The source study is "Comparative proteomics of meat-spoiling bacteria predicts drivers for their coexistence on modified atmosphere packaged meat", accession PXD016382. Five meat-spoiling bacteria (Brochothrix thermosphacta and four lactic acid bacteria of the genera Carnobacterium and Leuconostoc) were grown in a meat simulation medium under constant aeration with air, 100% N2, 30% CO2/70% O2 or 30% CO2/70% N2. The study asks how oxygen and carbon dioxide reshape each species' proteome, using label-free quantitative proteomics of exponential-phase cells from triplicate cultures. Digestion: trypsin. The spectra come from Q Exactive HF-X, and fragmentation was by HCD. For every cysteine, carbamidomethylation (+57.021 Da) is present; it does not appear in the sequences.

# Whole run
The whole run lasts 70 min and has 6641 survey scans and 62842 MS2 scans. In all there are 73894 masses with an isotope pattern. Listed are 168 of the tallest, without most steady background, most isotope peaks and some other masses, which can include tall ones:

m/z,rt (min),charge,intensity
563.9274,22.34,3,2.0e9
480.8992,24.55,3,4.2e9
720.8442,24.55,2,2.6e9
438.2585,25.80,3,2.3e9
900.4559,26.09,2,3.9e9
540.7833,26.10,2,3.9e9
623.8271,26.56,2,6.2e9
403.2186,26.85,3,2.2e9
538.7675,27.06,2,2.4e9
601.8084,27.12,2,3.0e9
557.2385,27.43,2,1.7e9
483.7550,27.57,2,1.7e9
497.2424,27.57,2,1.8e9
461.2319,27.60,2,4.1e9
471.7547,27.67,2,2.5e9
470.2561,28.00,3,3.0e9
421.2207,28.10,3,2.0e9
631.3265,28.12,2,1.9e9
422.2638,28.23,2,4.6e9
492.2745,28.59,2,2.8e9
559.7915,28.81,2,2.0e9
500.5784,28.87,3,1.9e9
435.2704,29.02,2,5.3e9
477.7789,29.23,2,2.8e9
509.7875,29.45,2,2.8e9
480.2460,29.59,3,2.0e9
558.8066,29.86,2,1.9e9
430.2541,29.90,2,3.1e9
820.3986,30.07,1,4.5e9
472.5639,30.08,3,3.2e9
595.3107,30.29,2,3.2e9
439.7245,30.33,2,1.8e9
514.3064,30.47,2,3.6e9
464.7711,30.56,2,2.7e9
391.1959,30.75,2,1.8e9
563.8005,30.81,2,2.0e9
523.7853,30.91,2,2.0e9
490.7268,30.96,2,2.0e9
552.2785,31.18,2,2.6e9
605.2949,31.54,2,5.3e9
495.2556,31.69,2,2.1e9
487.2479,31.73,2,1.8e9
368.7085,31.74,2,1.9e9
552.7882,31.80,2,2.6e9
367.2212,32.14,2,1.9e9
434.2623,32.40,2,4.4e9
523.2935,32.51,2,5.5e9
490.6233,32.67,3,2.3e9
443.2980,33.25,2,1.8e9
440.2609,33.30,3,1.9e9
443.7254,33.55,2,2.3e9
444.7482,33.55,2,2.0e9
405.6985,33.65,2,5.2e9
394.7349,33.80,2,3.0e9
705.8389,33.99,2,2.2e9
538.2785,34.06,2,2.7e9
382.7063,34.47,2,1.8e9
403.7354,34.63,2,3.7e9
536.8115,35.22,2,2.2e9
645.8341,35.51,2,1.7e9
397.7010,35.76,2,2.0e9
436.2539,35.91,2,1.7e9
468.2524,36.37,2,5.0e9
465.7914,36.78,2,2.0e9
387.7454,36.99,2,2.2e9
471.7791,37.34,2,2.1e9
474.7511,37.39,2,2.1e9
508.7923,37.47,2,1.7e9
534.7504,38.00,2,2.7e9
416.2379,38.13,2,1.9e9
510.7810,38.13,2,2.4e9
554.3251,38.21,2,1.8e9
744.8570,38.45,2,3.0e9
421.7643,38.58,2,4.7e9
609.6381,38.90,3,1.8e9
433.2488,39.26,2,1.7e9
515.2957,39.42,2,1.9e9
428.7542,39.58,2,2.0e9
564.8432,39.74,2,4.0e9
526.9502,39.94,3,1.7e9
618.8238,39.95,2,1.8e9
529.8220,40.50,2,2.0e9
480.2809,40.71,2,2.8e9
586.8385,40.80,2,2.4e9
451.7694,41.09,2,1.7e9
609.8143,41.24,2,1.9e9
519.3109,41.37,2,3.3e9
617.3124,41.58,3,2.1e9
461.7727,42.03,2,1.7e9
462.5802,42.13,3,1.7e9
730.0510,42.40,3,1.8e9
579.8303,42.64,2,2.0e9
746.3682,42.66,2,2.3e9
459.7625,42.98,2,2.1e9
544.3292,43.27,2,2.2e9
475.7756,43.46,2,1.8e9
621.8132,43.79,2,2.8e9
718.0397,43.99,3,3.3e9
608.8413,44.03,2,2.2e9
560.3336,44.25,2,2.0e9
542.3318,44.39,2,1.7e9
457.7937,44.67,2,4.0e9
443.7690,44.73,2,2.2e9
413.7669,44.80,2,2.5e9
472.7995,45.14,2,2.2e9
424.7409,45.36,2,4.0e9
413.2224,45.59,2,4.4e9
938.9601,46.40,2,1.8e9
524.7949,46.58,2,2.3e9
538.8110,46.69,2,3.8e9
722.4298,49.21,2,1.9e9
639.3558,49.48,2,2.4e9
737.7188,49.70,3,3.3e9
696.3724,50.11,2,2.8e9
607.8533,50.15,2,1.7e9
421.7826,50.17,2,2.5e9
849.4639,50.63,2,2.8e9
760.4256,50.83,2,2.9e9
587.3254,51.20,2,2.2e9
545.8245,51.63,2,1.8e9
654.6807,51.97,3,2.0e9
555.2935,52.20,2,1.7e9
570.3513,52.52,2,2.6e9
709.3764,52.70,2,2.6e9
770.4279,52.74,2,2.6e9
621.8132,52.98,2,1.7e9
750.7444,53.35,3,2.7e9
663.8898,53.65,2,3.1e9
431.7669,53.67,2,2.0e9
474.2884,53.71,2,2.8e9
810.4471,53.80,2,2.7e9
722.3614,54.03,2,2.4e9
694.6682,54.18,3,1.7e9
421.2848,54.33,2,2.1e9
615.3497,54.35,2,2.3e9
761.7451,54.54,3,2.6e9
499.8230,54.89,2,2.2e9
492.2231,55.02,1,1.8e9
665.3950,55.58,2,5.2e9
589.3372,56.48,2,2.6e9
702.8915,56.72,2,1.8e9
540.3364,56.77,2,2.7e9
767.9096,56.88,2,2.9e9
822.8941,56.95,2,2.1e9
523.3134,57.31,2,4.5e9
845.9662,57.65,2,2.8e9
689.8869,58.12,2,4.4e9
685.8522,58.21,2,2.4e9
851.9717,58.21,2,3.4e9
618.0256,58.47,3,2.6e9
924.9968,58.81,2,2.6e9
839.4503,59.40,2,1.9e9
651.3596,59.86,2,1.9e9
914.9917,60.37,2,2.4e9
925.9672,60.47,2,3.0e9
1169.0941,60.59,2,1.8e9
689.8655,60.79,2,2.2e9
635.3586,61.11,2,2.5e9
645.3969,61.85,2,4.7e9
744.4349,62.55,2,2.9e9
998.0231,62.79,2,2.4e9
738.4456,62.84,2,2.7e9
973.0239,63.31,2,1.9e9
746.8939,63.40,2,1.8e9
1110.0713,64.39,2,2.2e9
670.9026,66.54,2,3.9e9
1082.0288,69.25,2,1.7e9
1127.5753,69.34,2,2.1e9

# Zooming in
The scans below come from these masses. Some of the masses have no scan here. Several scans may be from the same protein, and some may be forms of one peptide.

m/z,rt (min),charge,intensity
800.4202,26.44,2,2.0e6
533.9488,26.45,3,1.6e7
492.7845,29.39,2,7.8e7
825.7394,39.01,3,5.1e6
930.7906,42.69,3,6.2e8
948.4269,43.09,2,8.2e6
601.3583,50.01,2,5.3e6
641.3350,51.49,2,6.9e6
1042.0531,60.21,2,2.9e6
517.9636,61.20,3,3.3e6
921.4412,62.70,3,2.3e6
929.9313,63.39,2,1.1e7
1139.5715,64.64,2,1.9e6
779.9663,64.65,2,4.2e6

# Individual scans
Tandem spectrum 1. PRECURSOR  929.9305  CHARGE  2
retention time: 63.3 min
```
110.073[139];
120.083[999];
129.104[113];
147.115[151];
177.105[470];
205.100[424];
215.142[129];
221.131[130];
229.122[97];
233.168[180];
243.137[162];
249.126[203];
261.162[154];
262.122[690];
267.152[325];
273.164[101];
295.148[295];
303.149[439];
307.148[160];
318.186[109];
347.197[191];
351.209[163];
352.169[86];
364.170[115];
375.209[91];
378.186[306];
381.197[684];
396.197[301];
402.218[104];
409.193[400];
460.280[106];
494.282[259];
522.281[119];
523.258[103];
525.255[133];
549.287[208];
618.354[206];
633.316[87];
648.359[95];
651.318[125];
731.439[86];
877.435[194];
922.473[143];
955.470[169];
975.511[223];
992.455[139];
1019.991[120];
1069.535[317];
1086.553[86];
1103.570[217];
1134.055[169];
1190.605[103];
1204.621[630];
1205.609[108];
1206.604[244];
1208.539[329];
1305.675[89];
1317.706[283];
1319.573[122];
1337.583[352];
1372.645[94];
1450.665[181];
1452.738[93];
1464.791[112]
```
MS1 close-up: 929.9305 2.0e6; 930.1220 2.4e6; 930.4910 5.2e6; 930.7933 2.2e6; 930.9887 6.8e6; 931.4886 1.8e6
Matches:
  GFGFIESEDGGDVFVHF [secure, 99%]
Protein: Cold-shock protein (RAK27_02485, A0AAW9JXU8)
Ions assigned: immonium H at 110.073, immonium F at 120.083, a2+ at 177.105, b2+ at 205.100, b3+ at 262.122, y2+ at 303.149, internal GFI at 318.186, internal FGF at 352.169, a4+ at 381.197, y3+ at 402.218, b4+ at 409.193, a5+ at 494.282, b5+ at 522.281, y4+ at 549.287, b6-H2O+ at 633.316, y5+ at 648.359, b6+ at 651.318, y8+ at 877.435, y9+ at 992.455, y11+ at 1208.539, y12-H2O+ at 1319.573, y12+ at 1337.583, y13+ at 1450.665

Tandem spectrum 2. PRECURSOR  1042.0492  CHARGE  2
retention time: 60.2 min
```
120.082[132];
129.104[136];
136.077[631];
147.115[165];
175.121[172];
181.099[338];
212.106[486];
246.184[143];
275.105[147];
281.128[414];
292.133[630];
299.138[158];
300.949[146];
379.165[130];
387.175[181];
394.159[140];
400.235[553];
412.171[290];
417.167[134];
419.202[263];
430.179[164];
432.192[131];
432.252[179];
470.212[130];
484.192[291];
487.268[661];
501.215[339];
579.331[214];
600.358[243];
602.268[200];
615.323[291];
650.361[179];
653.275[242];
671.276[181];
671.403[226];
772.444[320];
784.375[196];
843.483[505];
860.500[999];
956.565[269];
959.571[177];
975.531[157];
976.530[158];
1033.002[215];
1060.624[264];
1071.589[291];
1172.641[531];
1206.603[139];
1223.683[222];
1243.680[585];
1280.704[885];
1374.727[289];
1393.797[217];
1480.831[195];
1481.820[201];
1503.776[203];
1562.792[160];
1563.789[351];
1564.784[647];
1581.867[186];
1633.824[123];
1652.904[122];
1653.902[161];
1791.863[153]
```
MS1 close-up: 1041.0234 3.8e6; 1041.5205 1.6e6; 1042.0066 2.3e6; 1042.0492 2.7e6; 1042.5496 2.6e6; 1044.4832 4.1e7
Matches:
  NPSMATSIGYTVPLAFADVK selected as M+1 [secure, 99%]
Protein: YfhO family protein (RAK27_02360, A0AAW9JZC3)
Ions assigned: immonium F at 120.082, y1-H2O+ at 129.104, immonium Y at 136.077, y1+ at 147.115, b2+ at 212.106, y2+ at 246.184, b3-H2O+ at 281.128, b3+ at 299.138, internal PSMA at 387.175, b4-H2O+ at 412.171, b4+ at 430.179, y4+ at 432.252, b5-NH3+ at 484.192, b5+ at 501.215, y5+ at 579.331, b6+ at 602.268, internal PLAFAD at 615.323, y6+ at 650.361, b8-H2O+ at 784.375, y8-NH3+ at 843.483, y8+ at 860.500, y9+ at 959.571, y19-H2O++ at 975.531, y10+ at 1060.624, y11+ at 1223.683, y12+ at 1280.704, y13+ at 1393.797, y14+ at 1480.831, b15+ at 1503.776, y15+ at 1581.867, b16-NH3+ at 1633.824, y16+ at 1652.904, y16+ isotope at 1653.902

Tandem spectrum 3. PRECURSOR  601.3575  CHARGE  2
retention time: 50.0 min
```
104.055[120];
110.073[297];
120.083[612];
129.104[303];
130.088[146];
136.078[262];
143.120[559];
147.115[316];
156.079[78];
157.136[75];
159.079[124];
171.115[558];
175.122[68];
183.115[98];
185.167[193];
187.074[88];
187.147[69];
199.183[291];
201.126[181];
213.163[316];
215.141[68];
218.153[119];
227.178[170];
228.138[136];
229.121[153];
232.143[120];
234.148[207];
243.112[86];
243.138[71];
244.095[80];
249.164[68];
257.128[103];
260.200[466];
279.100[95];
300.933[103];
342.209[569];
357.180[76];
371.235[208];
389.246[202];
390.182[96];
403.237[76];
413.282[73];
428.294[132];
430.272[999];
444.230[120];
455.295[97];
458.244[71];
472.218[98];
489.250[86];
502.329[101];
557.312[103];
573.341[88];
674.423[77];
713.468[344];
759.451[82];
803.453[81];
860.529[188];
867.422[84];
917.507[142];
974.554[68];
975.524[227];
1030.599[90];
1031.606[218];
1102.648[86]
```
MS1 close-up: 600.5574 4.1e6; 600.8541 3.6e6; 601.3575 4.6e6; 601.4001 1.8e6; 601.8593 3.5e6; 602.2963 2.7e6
Matches:
  VAGNFIGIPVSK [secure, 99%]
Protein: YfhO family protein (RAK27_02360, A0AAW9JZC3)
Ions assigned: immonium F at 120.083, y1-H2O+ at 129.104, y1-NH3+ at 130.088, a2+ at 143.120, y1+ at 147.115, b2+ at 171.115, b3+ at 228.138, y2+ at 234.148, internal AGN at 243.112, internal AGNF at 390.182, y4+ at 430.272, b5-NH3+ at 472.218, b5+ at 489.250, y7+ at 713.468, y8+ at 860.529, y10+ at 1031.606, y11+ at 1102.648

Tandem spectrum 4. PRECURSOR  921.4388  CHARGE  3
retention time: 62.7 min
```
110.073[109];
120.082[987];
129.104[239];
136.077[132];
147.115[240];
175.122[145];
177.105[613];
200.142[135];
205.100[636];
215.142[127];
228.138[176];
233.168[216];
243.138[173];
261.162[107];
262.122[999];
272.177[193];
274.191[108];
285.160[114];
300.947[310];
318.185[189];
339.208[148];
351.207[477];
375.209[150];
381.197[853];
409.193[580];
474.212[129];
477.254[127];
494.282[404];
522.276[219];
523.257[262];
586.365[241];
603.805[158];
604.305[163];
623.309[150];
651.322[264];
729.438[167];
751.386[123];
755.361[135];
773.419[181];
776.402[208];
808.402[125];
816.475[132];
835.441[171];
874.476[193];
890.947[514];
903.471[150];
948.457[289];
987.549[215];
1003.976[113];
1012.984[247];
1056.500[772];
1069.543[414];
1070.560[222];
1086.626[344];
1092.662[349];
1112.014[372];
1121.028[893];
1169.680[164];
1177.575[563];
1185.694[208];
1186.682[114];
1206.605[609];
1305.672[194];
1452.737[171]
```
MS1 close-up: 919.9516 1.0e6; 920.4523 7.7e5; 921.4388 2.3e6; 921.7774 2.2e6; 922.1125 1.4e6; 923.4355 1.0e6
Relative to scan 1, the neutral mass is about 903.45 Da heavier. Shared peaks include that scan's b2+, b3+, b4+, b5+ and b6+. Shifted by that mass: scan 1's y2+ to 1206.605 (y11+ here), y3+ to 1305.672 (y12+ here), y4+ to 1452.737 (y13+ here).
Matches:
  GFGFIESEDGGDVFVHFSAIQGDGFK [secure, 99%]
Protein: Cold-shock protein (RAK27_02485, A0AAW9JXU8)
Ions assigned: immonium H at 110.073, immonium F at 120.082, y1-H2O+ at 129.104, y1+ at 147.115, a2+ at 177.105, b2+ at 205.100, internal IE-CO at 215.142, internal FI-CO at 233.168, internal IE at 243.138, internal FI at 261.162, b3+ at 262.122, internal GFI at 318.185, y3+ at 351.207, a4+ at 381.197, b4+ at 409.193, a5+ at 494.282, b5+ at 522.276, y5+ at 523.257, y11++ at 603.805, y11++ isotope at 604.305, b6+ at 651.322, y8+ at 835.441, y17++ at 890.947, y18++ at 948.457, y19-H2O++ at 1003.976, y19++ at 1012.984, b20++ at 1056.500, y10+ at 1069.543, b21-NH3++ at 1112.014, y21++ at 1121.028, y22++ at 1177.575, y11+ at 1206.605, y12+ at 1305.672, y13+ at 1452.737

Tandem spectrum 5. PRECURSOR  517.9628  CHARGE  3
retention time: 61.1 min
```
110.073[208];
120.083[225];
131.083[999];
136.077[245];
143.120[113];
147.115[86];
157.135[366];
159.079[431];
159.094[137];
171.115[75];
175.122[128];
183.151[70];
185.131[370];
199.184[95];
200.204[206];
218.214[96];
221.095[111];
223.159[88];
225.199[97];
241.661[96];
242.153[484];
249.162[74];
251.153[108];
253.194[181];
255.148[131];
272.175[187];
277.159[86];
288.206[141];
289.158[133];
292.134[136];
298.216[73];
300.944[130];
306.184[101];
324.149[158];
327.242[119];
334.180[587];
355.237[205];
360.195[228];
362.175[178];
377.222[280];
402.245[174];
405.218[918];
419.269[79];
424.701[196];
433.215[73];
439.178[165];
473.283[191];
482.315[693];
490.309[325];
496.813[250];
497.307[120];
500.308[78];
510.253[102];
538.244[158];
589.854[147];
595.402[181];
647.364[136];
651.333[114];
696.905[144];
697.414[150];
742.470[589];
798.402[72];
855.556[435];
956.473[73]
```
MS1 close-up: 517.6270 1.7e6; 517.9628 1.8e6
Matches:
  SAVDWHIFLPIPR selected as M+1 [secure, 99%]
Protein: YfhO family protein (RAK27_02360, A0AAW9JZC3)
Ions assigned: immonium H at 110.073, immonium F at 120.083, a2+ at 131.083, b2+ at 159.079, immonium W at 159.094, y1+ at 175.122, y4++ at 241.661, y2-NH3+ at 255.148, y2+ at 272.175, internal DWH at 439.178, y4+ at 482.315, y8++ at 496.813, internal VDWH at 538.244, y9++ at 589.854, y5+ at 595.402, y10++ at 647.364, y11++ at 696.905, y6+ at 742.470, y7+ at 855.556, b8+ at 956.473

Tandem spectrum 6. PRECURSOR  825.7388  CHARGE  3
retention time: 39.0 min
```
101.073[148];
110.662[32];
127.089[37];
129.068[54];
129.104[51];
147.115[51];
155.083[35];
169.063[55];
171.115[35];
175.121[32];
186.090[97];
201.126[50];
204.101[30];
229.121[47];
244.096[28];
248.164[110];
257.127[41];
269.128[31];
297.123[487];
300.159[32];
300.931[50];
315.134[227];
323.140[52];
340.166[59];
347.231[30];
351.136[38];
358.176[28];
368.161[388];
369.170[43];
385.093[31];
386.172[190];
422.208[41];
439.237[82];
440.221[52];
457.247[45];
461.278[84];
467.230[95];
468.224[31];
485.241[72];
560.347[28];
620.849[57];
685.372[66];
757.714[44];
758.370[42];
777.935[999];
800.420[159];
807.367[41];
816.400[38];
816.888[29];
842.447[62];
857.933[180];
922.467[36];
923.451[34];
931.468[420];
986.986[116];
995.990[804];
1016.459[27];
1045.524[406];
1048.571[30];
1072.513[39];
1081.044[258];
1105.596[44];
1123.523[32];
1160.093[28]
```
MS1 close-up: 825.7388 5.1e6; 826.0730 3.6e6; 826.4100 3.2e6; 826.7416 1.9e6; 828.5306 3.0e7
Matches:
  EGQAVEFDTEEGNRGPQAVNVTK [secure, 99%]
Protein: Cold-shock protein (RAK27_02485, A0AAW9JXU8)
Ions assigned: immonium Q at 101.073, internal GP-CO at 127.089, y1-H2O+ at 129.104, y1+ at 147.115, internal GP at 155.083, b2-H2O+ at 169.063, internal AV at 171.115, internal GQ at 186.090, internal VT at 201.126, internal VE at 229.121, y2+ at 248.164, internal GQA at 257.127, b3-H2O+ at 297.123, internal AVE at 300.159, b3+ at 315.134, y3+ at 347.231, a4+ at 358.176, b4-H2O+ at 368.161, b4+ at 386.172, a5+ at 457.247, y4+ at 461.278, b5-H2O+ at 467.230, b5+ at 485.241, y5+ at 560.347, y12++ at 620.849, y13++ at 685.372, y15++ at 800.420, y16++ at 857.933, y17-H2O++ at 922.467, y17++ at 931.468, y18-H2O++ at 986.986, y18++ at 995.990, y19++ at 1045.524, y20++ at 1081.044

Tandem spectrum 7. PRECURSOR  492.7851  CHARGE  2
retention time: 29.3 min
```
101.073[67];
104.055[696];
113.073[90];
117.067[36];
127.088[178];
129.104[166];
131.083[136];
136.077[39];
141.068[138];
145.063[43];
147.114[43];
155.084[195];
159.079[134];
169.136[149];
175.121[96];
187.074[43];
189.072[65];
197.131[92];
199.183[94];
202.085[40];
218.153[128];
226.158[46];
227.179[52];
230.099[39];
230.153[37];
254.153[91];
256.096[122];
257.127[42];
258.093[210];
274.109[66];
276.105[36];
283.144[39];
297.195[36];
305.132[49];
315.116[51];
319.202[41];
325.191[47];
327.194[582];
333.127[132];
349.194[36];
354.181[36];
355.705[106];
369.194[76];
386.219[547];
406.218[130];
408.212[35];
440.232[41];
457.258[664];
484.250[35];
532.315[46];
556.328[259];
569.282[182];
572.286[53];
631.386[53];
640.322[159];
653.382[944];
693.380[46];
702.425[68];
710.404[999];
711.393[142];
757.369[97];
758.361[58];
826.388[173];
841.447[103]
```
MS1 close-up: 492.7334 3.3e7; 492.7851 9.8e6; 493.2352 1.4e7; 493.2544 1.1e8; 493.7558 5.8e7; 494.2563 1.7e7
Matches:
  GPQAVNVTKA [probable, 90%]
Protein: Cold-shock protein (RAK27_02485, A0AAW9JXU8)
Ions assigned: immonium Q at 101.073, a2+ at 127.088, b2+ at 155.084, y2+ at 218.153, b3+ at 283.144, y3+ at 319.202, b4+ at 354.181, y5+ at 532.315, y6+ at 631.386, y7+ at 702.425

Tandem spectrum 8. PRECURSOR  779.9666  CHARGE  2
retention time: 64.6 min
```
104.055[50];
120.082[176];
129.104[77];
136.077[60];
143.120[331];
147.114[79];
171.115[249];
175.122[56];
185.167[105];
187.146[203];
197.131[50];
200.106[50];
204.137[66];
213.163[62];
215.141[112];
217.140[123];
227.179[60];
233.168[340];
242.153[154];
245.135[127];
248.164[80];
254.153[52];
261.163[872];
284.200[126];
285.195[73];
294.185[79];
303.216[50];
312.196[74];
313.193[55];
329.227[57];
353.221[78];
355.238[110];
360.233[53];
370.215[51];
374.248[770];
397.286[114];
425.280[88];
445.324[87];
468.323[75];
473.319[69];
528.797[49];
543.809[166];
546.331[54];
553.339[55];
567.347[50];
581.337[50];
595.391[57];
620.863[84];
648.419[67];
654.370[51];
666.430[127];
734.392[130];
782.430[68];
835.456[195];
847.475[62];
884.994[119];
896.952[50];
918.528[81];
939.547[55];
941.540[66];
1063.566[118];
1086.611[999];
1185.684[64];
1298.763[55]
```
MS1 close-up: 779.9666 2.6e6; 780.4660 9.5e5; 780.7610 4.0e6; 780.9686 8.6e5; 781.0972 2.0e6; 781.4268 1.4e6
Matches:
  FILVPAALGMLQTGK [secure, 99%]
Protein: YfhO family protein (RAK27_02360, A0AAW9JZC3)
Ions assigned: immonium M at 104.055, immonium F at 120.082, y1-H2O+ at 129.104, internal LG-CO at 143.120, y1+ at 147.114, internal LG at 171.115, internal LV-CO at 185.167, internal VP at 197.131, y2+ at 204.137, internal LV at 213.163, internal ML-CO at 217.140, internal IL at 227.179, a2+ at 233.168, internal LQ at 242.153, internal ML at 245.135, b2+ at 261.163, internal AALG at 313.193, internal PAAL at 353.221, b3+ at 374.248, a4+ at 445.324, b4+ at 473.319, y11++ at 543.809, y5+ at 546.331, y7+ at 734.392, y8+ at 847.475, y9+ at 918.528, y11+ at 1086.611, y12+ at 1185.684, y13+ at 1298.763

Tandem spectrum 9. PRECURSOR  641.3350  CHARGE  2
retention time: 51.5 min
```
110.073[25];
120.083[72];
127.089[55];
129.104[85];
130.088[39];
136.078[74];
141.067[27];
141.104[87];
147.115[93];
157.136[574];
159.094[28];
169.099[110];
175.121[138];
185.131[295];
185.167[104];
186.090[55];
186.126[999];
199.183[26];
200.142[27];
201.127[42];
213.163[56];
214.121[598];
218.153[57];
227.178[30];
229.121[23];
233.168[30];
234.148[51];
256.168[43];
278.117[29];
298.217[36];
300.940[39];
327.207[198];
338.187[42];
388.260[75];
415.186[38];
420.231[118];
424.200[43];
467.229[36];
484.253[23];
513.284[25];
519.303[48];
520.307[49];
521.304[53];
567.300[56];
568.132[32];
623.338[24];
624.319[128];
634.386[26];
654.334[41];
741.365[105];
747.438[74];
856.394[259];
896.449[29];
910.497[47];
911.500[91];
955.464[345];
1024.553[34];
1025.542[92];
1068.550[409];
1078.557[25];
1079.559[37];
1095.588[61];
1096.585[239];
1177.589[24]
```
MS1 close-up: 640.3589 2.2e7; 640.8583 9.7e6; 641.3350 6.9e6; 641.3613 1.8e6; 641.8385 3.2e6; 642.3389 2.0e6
Matches:
  NVIVDSSFWSK [secure, 99%]
Protein: ATP-binding protein (BN424_mp0032, A0A1Z5AYJ1)
Ions assigned: immonium F at 120.083, y1-H2O+ at 129.104, y1-NH3+ at 130.088, y1+ at 147.115, immonium W at 159.094, internal VI-CO at 185.167, a2+ at 186.126, internal VI at 213.163, b2+ at 214.121, y2+ at 234.148, b3+ at 327.207, y3+ at 420.231, y4+ at 567.300, y5+ at 654.334, y6+ at 741.365, y7+ at 856.394, y8+ at 955.464, y9+ at 1068.550

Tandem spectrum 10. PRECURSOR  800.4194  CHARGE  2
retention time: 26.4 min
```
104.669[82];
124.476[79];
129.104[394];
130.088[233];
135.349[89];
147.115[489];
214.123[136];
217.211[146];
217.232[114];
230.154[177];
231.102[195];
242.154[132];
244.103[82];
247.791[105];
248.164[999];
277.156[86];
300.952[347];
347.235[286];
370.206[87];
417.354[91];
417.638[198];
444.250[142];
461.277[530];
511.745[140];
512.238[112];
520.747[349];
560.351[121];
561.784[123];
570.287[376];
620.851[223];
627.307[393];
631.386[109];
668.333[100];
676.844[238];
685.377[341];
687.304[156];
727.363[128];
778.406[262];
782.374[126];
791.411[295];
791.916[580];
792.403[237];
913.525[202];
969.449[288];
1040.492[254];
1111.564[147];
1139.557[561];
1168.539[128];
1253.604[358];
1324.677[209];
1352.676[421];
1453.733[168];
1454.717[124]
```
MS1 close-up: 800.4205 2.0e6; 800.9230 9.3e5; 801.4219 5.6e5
Compared with scan 6, the neutral mass is about 875.37 Da lighter. Shared peaks include scan 6's y1+, y2+, y3+, y4+, y5+, y12++ and y13++.
Matches:
  TEEGNRGPQAVNVTK [secure, 99%]
Protein: Cold-shock protein (RAK27_02485, A0AAW9JXU8)
Ions assigned: y1-H2O+ at 129.104, y1-NH3+ at 130.088, y1+ at 147.115, internal VN at 214.123, y2-H2O+ at 230.154, b2+ at 231.102, y2+ at 248.164, y3+ at 347.235, y4-NH3+ at 444.250, y4+ at 461.277, b10-H2O++ at 511.745, b10-NH3++ at 512.238, b10++ at 520.747, y5+ at 560.351, b11++ at 570.287, y12++ at 620.851, b12++ at 627.307, y6+ at 631.386, b13-NH3++ at 668.333, b13++ at 676.844, y13++ at 685.377, b14++ at 727.363, precursor-H2O++ at 791.411, precursor-NH3++ at 791.916, y9+ at 913.525, b9+ at 969.449, b10+ at 1040.492, a11+ at 1111.564, b11+ at 1139.557, b12+ at 1253.604, a13+ at 1324.677, b13+ at 1352.676, b14+ at 1453.733

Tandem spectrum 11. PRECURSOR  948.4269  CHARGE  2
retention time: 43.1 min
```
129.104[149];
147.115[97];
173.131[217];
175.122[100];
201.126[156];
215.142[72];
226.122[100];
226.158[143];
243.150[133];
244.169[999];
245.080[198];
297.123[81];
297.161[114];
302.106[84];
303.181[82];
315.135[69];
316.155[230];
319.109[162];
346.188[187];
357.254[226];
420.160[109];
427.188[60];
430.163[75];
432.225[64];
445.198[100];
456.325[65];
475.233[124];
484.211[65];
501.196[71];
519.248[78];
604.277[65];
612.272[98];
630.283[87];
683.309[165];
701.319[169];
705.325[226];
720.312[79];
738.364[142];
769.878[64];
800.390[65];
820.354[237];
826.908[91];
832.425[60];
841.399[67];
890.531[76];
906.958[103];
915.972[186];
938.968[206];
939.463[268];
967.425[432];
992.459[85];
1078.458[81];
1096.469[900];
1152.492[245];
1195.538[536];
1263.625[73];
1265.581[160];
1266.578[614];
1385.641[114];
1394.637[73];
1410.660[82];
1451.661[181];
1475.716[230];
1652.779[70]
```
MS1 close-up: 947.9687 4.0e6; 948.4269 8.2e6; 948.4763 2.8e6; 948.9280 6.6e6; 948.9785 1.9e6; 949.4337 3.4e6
Matches:
  SLDEGQAVEFDTEEGNR [secure, 99%]
Protein: Cold-shock protein (RAK27_02485, A0AAW9JXU8)
Ions assigned: a2+ at 173.131, y1+ at 175.122, b2+ at 201.126, internal DE at 245.080, internal EGQ-H2O at 297.123, internal EGQ at 315.135, b3+ at 316.155, y3+ at 346.188, b4-H2O+ at 427.188, internal DEGQ at 430.163, b4+ at 445.198, y4+ at 475.233, y8++ at 484.211, y5+ at 604.277, b6-H2O+ at 612.272, b6+ at 630.283, b7-H2O+ at 683.309, b7+ at 701.319, y6+ at 705.325, b8+ at 800.390, y7+ at 820.354, y8+ at 967.425, y9-H2O+ at 1078.458, y9+ at 1096.469, y10+ at 1195.538, y11+ at 1266.578, y12+ at 1394.637, y13+ at 1451.661

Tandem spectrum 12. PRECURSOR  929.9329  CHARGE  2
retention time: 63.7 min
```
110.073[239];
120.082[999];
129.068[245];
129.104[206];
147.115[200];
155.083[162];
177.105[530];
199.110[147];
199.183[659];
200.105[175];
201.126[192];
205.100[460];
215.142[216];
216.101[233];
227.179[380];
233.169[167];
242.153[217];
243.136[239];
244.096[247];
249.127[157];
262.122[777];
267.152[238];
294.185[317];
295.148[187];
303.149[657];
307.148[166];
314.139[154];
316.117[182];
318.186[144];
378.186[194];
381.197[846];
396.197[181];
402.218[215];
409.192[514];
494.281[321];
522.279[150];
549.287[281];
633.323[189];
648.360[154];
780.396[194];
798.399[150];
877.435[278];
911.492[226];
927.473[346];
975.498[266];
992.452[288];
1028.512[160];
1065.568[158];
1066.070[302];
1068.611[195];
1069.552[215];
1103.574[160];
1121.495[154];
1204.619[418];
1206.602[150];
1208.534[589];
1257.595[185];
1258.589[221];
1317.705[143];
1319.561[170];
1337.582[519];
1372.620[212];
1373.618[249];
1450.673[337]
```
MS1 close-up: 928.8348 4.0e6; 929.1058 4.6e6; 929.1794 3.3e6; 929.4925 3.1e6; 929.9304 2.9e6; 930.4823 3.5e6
Same precursor as scan 1 and at about the same time. Recurring here: that scan's y3+, y4+, y5+, y8+, y9+, y11+, y12+ and y13+.
Matches:
  GFGFIESEDGGDVFVHF [secure, 99%]
Protein: Cold-shock protein (RAK27_02485, A0AAW9JXU8)
Ions assigned: immonium H at 110.073, immonium F at 120.082, a2+ at 177.105, b2+ at 205.100, internal IE-CO at 215.142, internal IE at 243.136, b3+ at 262.122, y2+ at 303.149, internal GFI at 318.186, a4+ at 381.197, y3+ at 402.218, b4+ at 409.192, a5+ at 494.281, b5+ at 522.279, y4+ at 549.287, y5+ at 648.360, y8+ at 877.435, y9+ at 992.452, y10+ at 1121.495, y11+ at 1208.534, y12-H2O+ at 1319.561, y12+ at 1337.582, y13+ at 1450.673

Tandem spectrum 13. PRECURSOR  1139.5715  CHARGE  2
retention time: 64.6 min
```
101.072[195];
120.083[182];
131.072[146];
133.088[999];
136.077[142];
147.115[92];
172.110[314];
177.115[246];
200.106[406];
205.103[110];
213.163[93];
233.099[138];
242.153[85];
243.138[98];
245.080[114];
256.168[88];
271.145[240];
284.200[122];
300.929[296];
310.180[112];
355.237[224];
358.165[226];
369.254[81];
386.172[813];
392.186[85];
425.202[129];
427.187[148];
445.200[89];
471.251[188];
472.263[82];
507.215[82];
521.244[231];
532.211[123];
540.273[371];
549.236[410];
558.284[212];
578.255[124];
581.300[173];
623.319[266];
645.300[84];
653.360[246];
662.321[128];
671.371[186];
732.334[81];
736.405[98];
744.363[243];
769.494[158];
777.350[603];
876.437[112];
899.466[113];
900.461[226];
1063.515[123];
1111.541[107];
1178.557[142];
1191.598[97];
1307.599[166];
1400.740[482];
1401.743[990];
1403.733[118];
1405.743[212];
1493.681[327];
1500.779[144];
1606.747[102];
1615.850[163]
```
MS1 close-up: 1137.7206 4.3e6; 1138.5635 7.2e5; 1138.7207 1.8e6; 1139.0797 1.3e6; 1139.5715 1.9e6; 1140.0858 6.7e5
Matches:
  LSIDELIWEDYGVYGVDYK selected as M+1 [secure, 99%]
Protein: ATP-binding protein (BN424_mp0032, A0A1Z5AYJ1)
Ions assigned: immonium Y at 136.077, y1+ at 147.115, y2+ at 310.180, internal IDE at 358.165, y3+ at 425.202, internal SIDE at 445.200, internal IDEL at 471.251, b5-H2O+ at 540.273, b5+ at 558.284, y5+ at 581.300, y11-H2O++ at 645.300, b6-H2O+ at 653.360, b6+ at 671.371, y6+ at 744.363, y8+ at 900.461, y9+ at 1063.515, y10+ at 1178.557, y11+ at 1307.599, y12+ at 1493.681, y13+ at 1606.747

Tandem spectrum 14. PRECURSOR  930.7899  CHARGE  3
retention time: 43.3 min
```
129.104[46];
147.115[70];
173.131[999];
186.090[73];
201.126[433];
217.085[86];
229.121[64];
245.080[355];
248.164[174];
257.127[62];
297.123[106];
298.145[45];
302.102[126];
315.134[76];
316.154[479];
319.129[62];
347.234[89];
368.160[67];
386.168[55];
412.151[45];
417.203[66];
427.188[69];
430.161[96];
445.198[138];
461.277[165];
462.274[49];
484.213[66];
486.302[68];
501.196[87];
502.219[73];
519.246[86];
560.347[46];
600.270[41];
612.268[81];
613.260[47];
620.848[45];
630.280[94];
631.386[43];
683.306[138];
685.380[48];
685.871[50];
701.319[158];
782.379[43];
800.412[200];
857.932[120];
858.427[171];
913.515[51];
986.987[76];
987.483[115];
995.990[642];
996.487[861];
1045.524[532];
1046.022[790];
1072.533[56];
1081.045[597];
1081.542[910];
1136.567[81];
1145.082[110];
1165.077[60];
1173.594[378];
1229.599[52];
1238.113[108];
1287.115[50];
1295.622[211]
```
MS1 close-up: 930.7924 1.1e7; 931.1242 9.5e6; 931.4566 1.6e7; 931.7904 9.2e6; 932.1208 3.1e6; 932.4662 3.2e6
Compared with scan 6, this peptide measures about 315.15 Da heavier. The peaks in common include scan 6's y4+, y5+, y12++, y15++, y16++, y18++, y19++ and y20++. Shifted by that mass: that scan's b3+ to 630.280 (b6+ here), b4+ to 701.319 (b7+ here).
Matches:
  SLDEGQAVEFDTEEGNRGPQAVNVTK [secure, 99%]
Protein: Cold-shock protein (RAK27_02485, A0AAW9JXU8)
Ions assigned: y1-H2O+ at 129.104, y1+ at 147.115, a2+ at 173.131, internal GQ at 186.090, b2+ at 201.126, internal DT at 217.085, internal LD at 229.121, internal DE at 245.080, y2+ at 248.164, internal GQA at 257.127, internal EGQ-H2O at 297.123, b3-H2O+ at 298.145, internal DEG at 302.102, internal EGQ at 315.134, b3+ at 316.154, y3+ at 347.234, a4+ at 417.203, b4-H2O+ at 427.188, internal DEGQ at 430.161, b4+ at 445.198, y4+ at 461.277, b5-H2O+ at 484.213, b5+ at 502.219, y5+ at 560.347, b6-H2O+ at 612.268, b6-NH3+ at 613.260, y12++ at 620.848, b6+ at 630.280, y6+ at 631.386, b7-H2O+ at 683.306, b7+ at 701.319, b8-H2O+ at 782.379, y15++ at 800.412, y16++ at 857.932, y16++ isotope at 858.427, y9+ at 913.515, y18-H2O++ at 986.987, y18-NH3++ at 987.483, y18++ at 995.990, y18++ isotope at 996.487, y19++ at 1045.524, y19++ isotope at 1046.022, y20-NH3++ at 1072.533, y20++ at 1081.045, y20++ isotope at 1081.542, y21-NH3++ at 1136.567, y21++ at 1145.082, y22-NH3++ at 1165.077, y22++ at 1173.594, y23-NH3++ at 1229.599, y23++ at 1238.113, y24-NH3++ at 1287.115, y24++ at 1295.622

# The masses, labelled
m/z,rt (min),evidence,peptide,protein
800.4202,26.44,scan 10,TEEGNRGPQAVNVTK,Cold-shock protein (A0AAW9JXU8)
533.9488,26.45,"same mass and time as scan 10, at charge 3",TEEGNRGPQAVNVTK,Cold-shock protein (A0AAW9JXU8)
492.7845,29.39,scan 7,GPQAVNVTKA,Cold-shock protein (A0AAW9JXU8)
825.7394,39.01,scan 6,EGQAVEFDTEEGNRGPQAVNVTK,Cold-shock protein (A0AAW9JXU8)
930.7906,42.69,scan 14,SLDEGQAVEFDTEEGNRGPQAVNVTK,Cold-shock protein (A0AAW9JXU8)
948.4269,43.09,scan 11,SLDEGQAVEFDTEEGNR,Cold-shock protein (A0AAW9JXU8)
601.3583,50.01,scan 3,VAGNFIGIPVSK,YfhO family protein (A0AAW9JZC3)
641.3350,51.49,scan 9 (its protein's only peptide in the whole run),NVIVDSSFWSK,ATP-binding protein (A0A1Z5AYJ1) (rests on one peptide)
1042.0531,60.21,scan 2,NPSMATSIGYTVPLAFADVK selected as M+1,YfhO family protein (A0AAW9JZC3)
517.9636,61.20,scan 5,SAVDWHIFLPIPR selected as M+1,YfhO family protein (A0AAW9JZC3)
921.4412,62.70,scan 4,GFGFIESEDGGDVFVHFSAIQGDGFK,Cold-shock protein (A0AAW9JXU8)
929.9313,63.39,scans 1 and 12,GFGFIESEDGGDVFVHF,Cold-shock protein (A0AAW9JXU8)
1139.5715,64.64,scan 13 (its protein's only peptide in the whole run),LSIDELIWEDYGVYGVDYK selected as M+1,ATP-binding protein (A0A1Z5AYJ1) (rests on one peptide)
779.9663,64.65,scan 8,FILVPAALGMLQTGK,YfhO family protein (A0AAW9JZC3)

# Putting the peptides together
- Scans 1, 4, 6, 7, 10, 11, 12 and 14: 7 peptides of Cold-shock protein (RAK27_02485, A0AAW9JXU8). These scans cover residues 14-66 of its 66 residues.
- Scans 2, 3, 5 and 8: 4 peptides of YfhO family protein (RAK27_02360, A0AAW9JZC3). These scans cover residues 251-278, 610-629 and 806-817 of its 865 residues.
- Scans 9 and 13: 2 peptides of ATP-binding protein (BN424_mp0032, A0A1Z5AYJ1). These scans cover residues 30-48 and 76-86 of its 160 residues.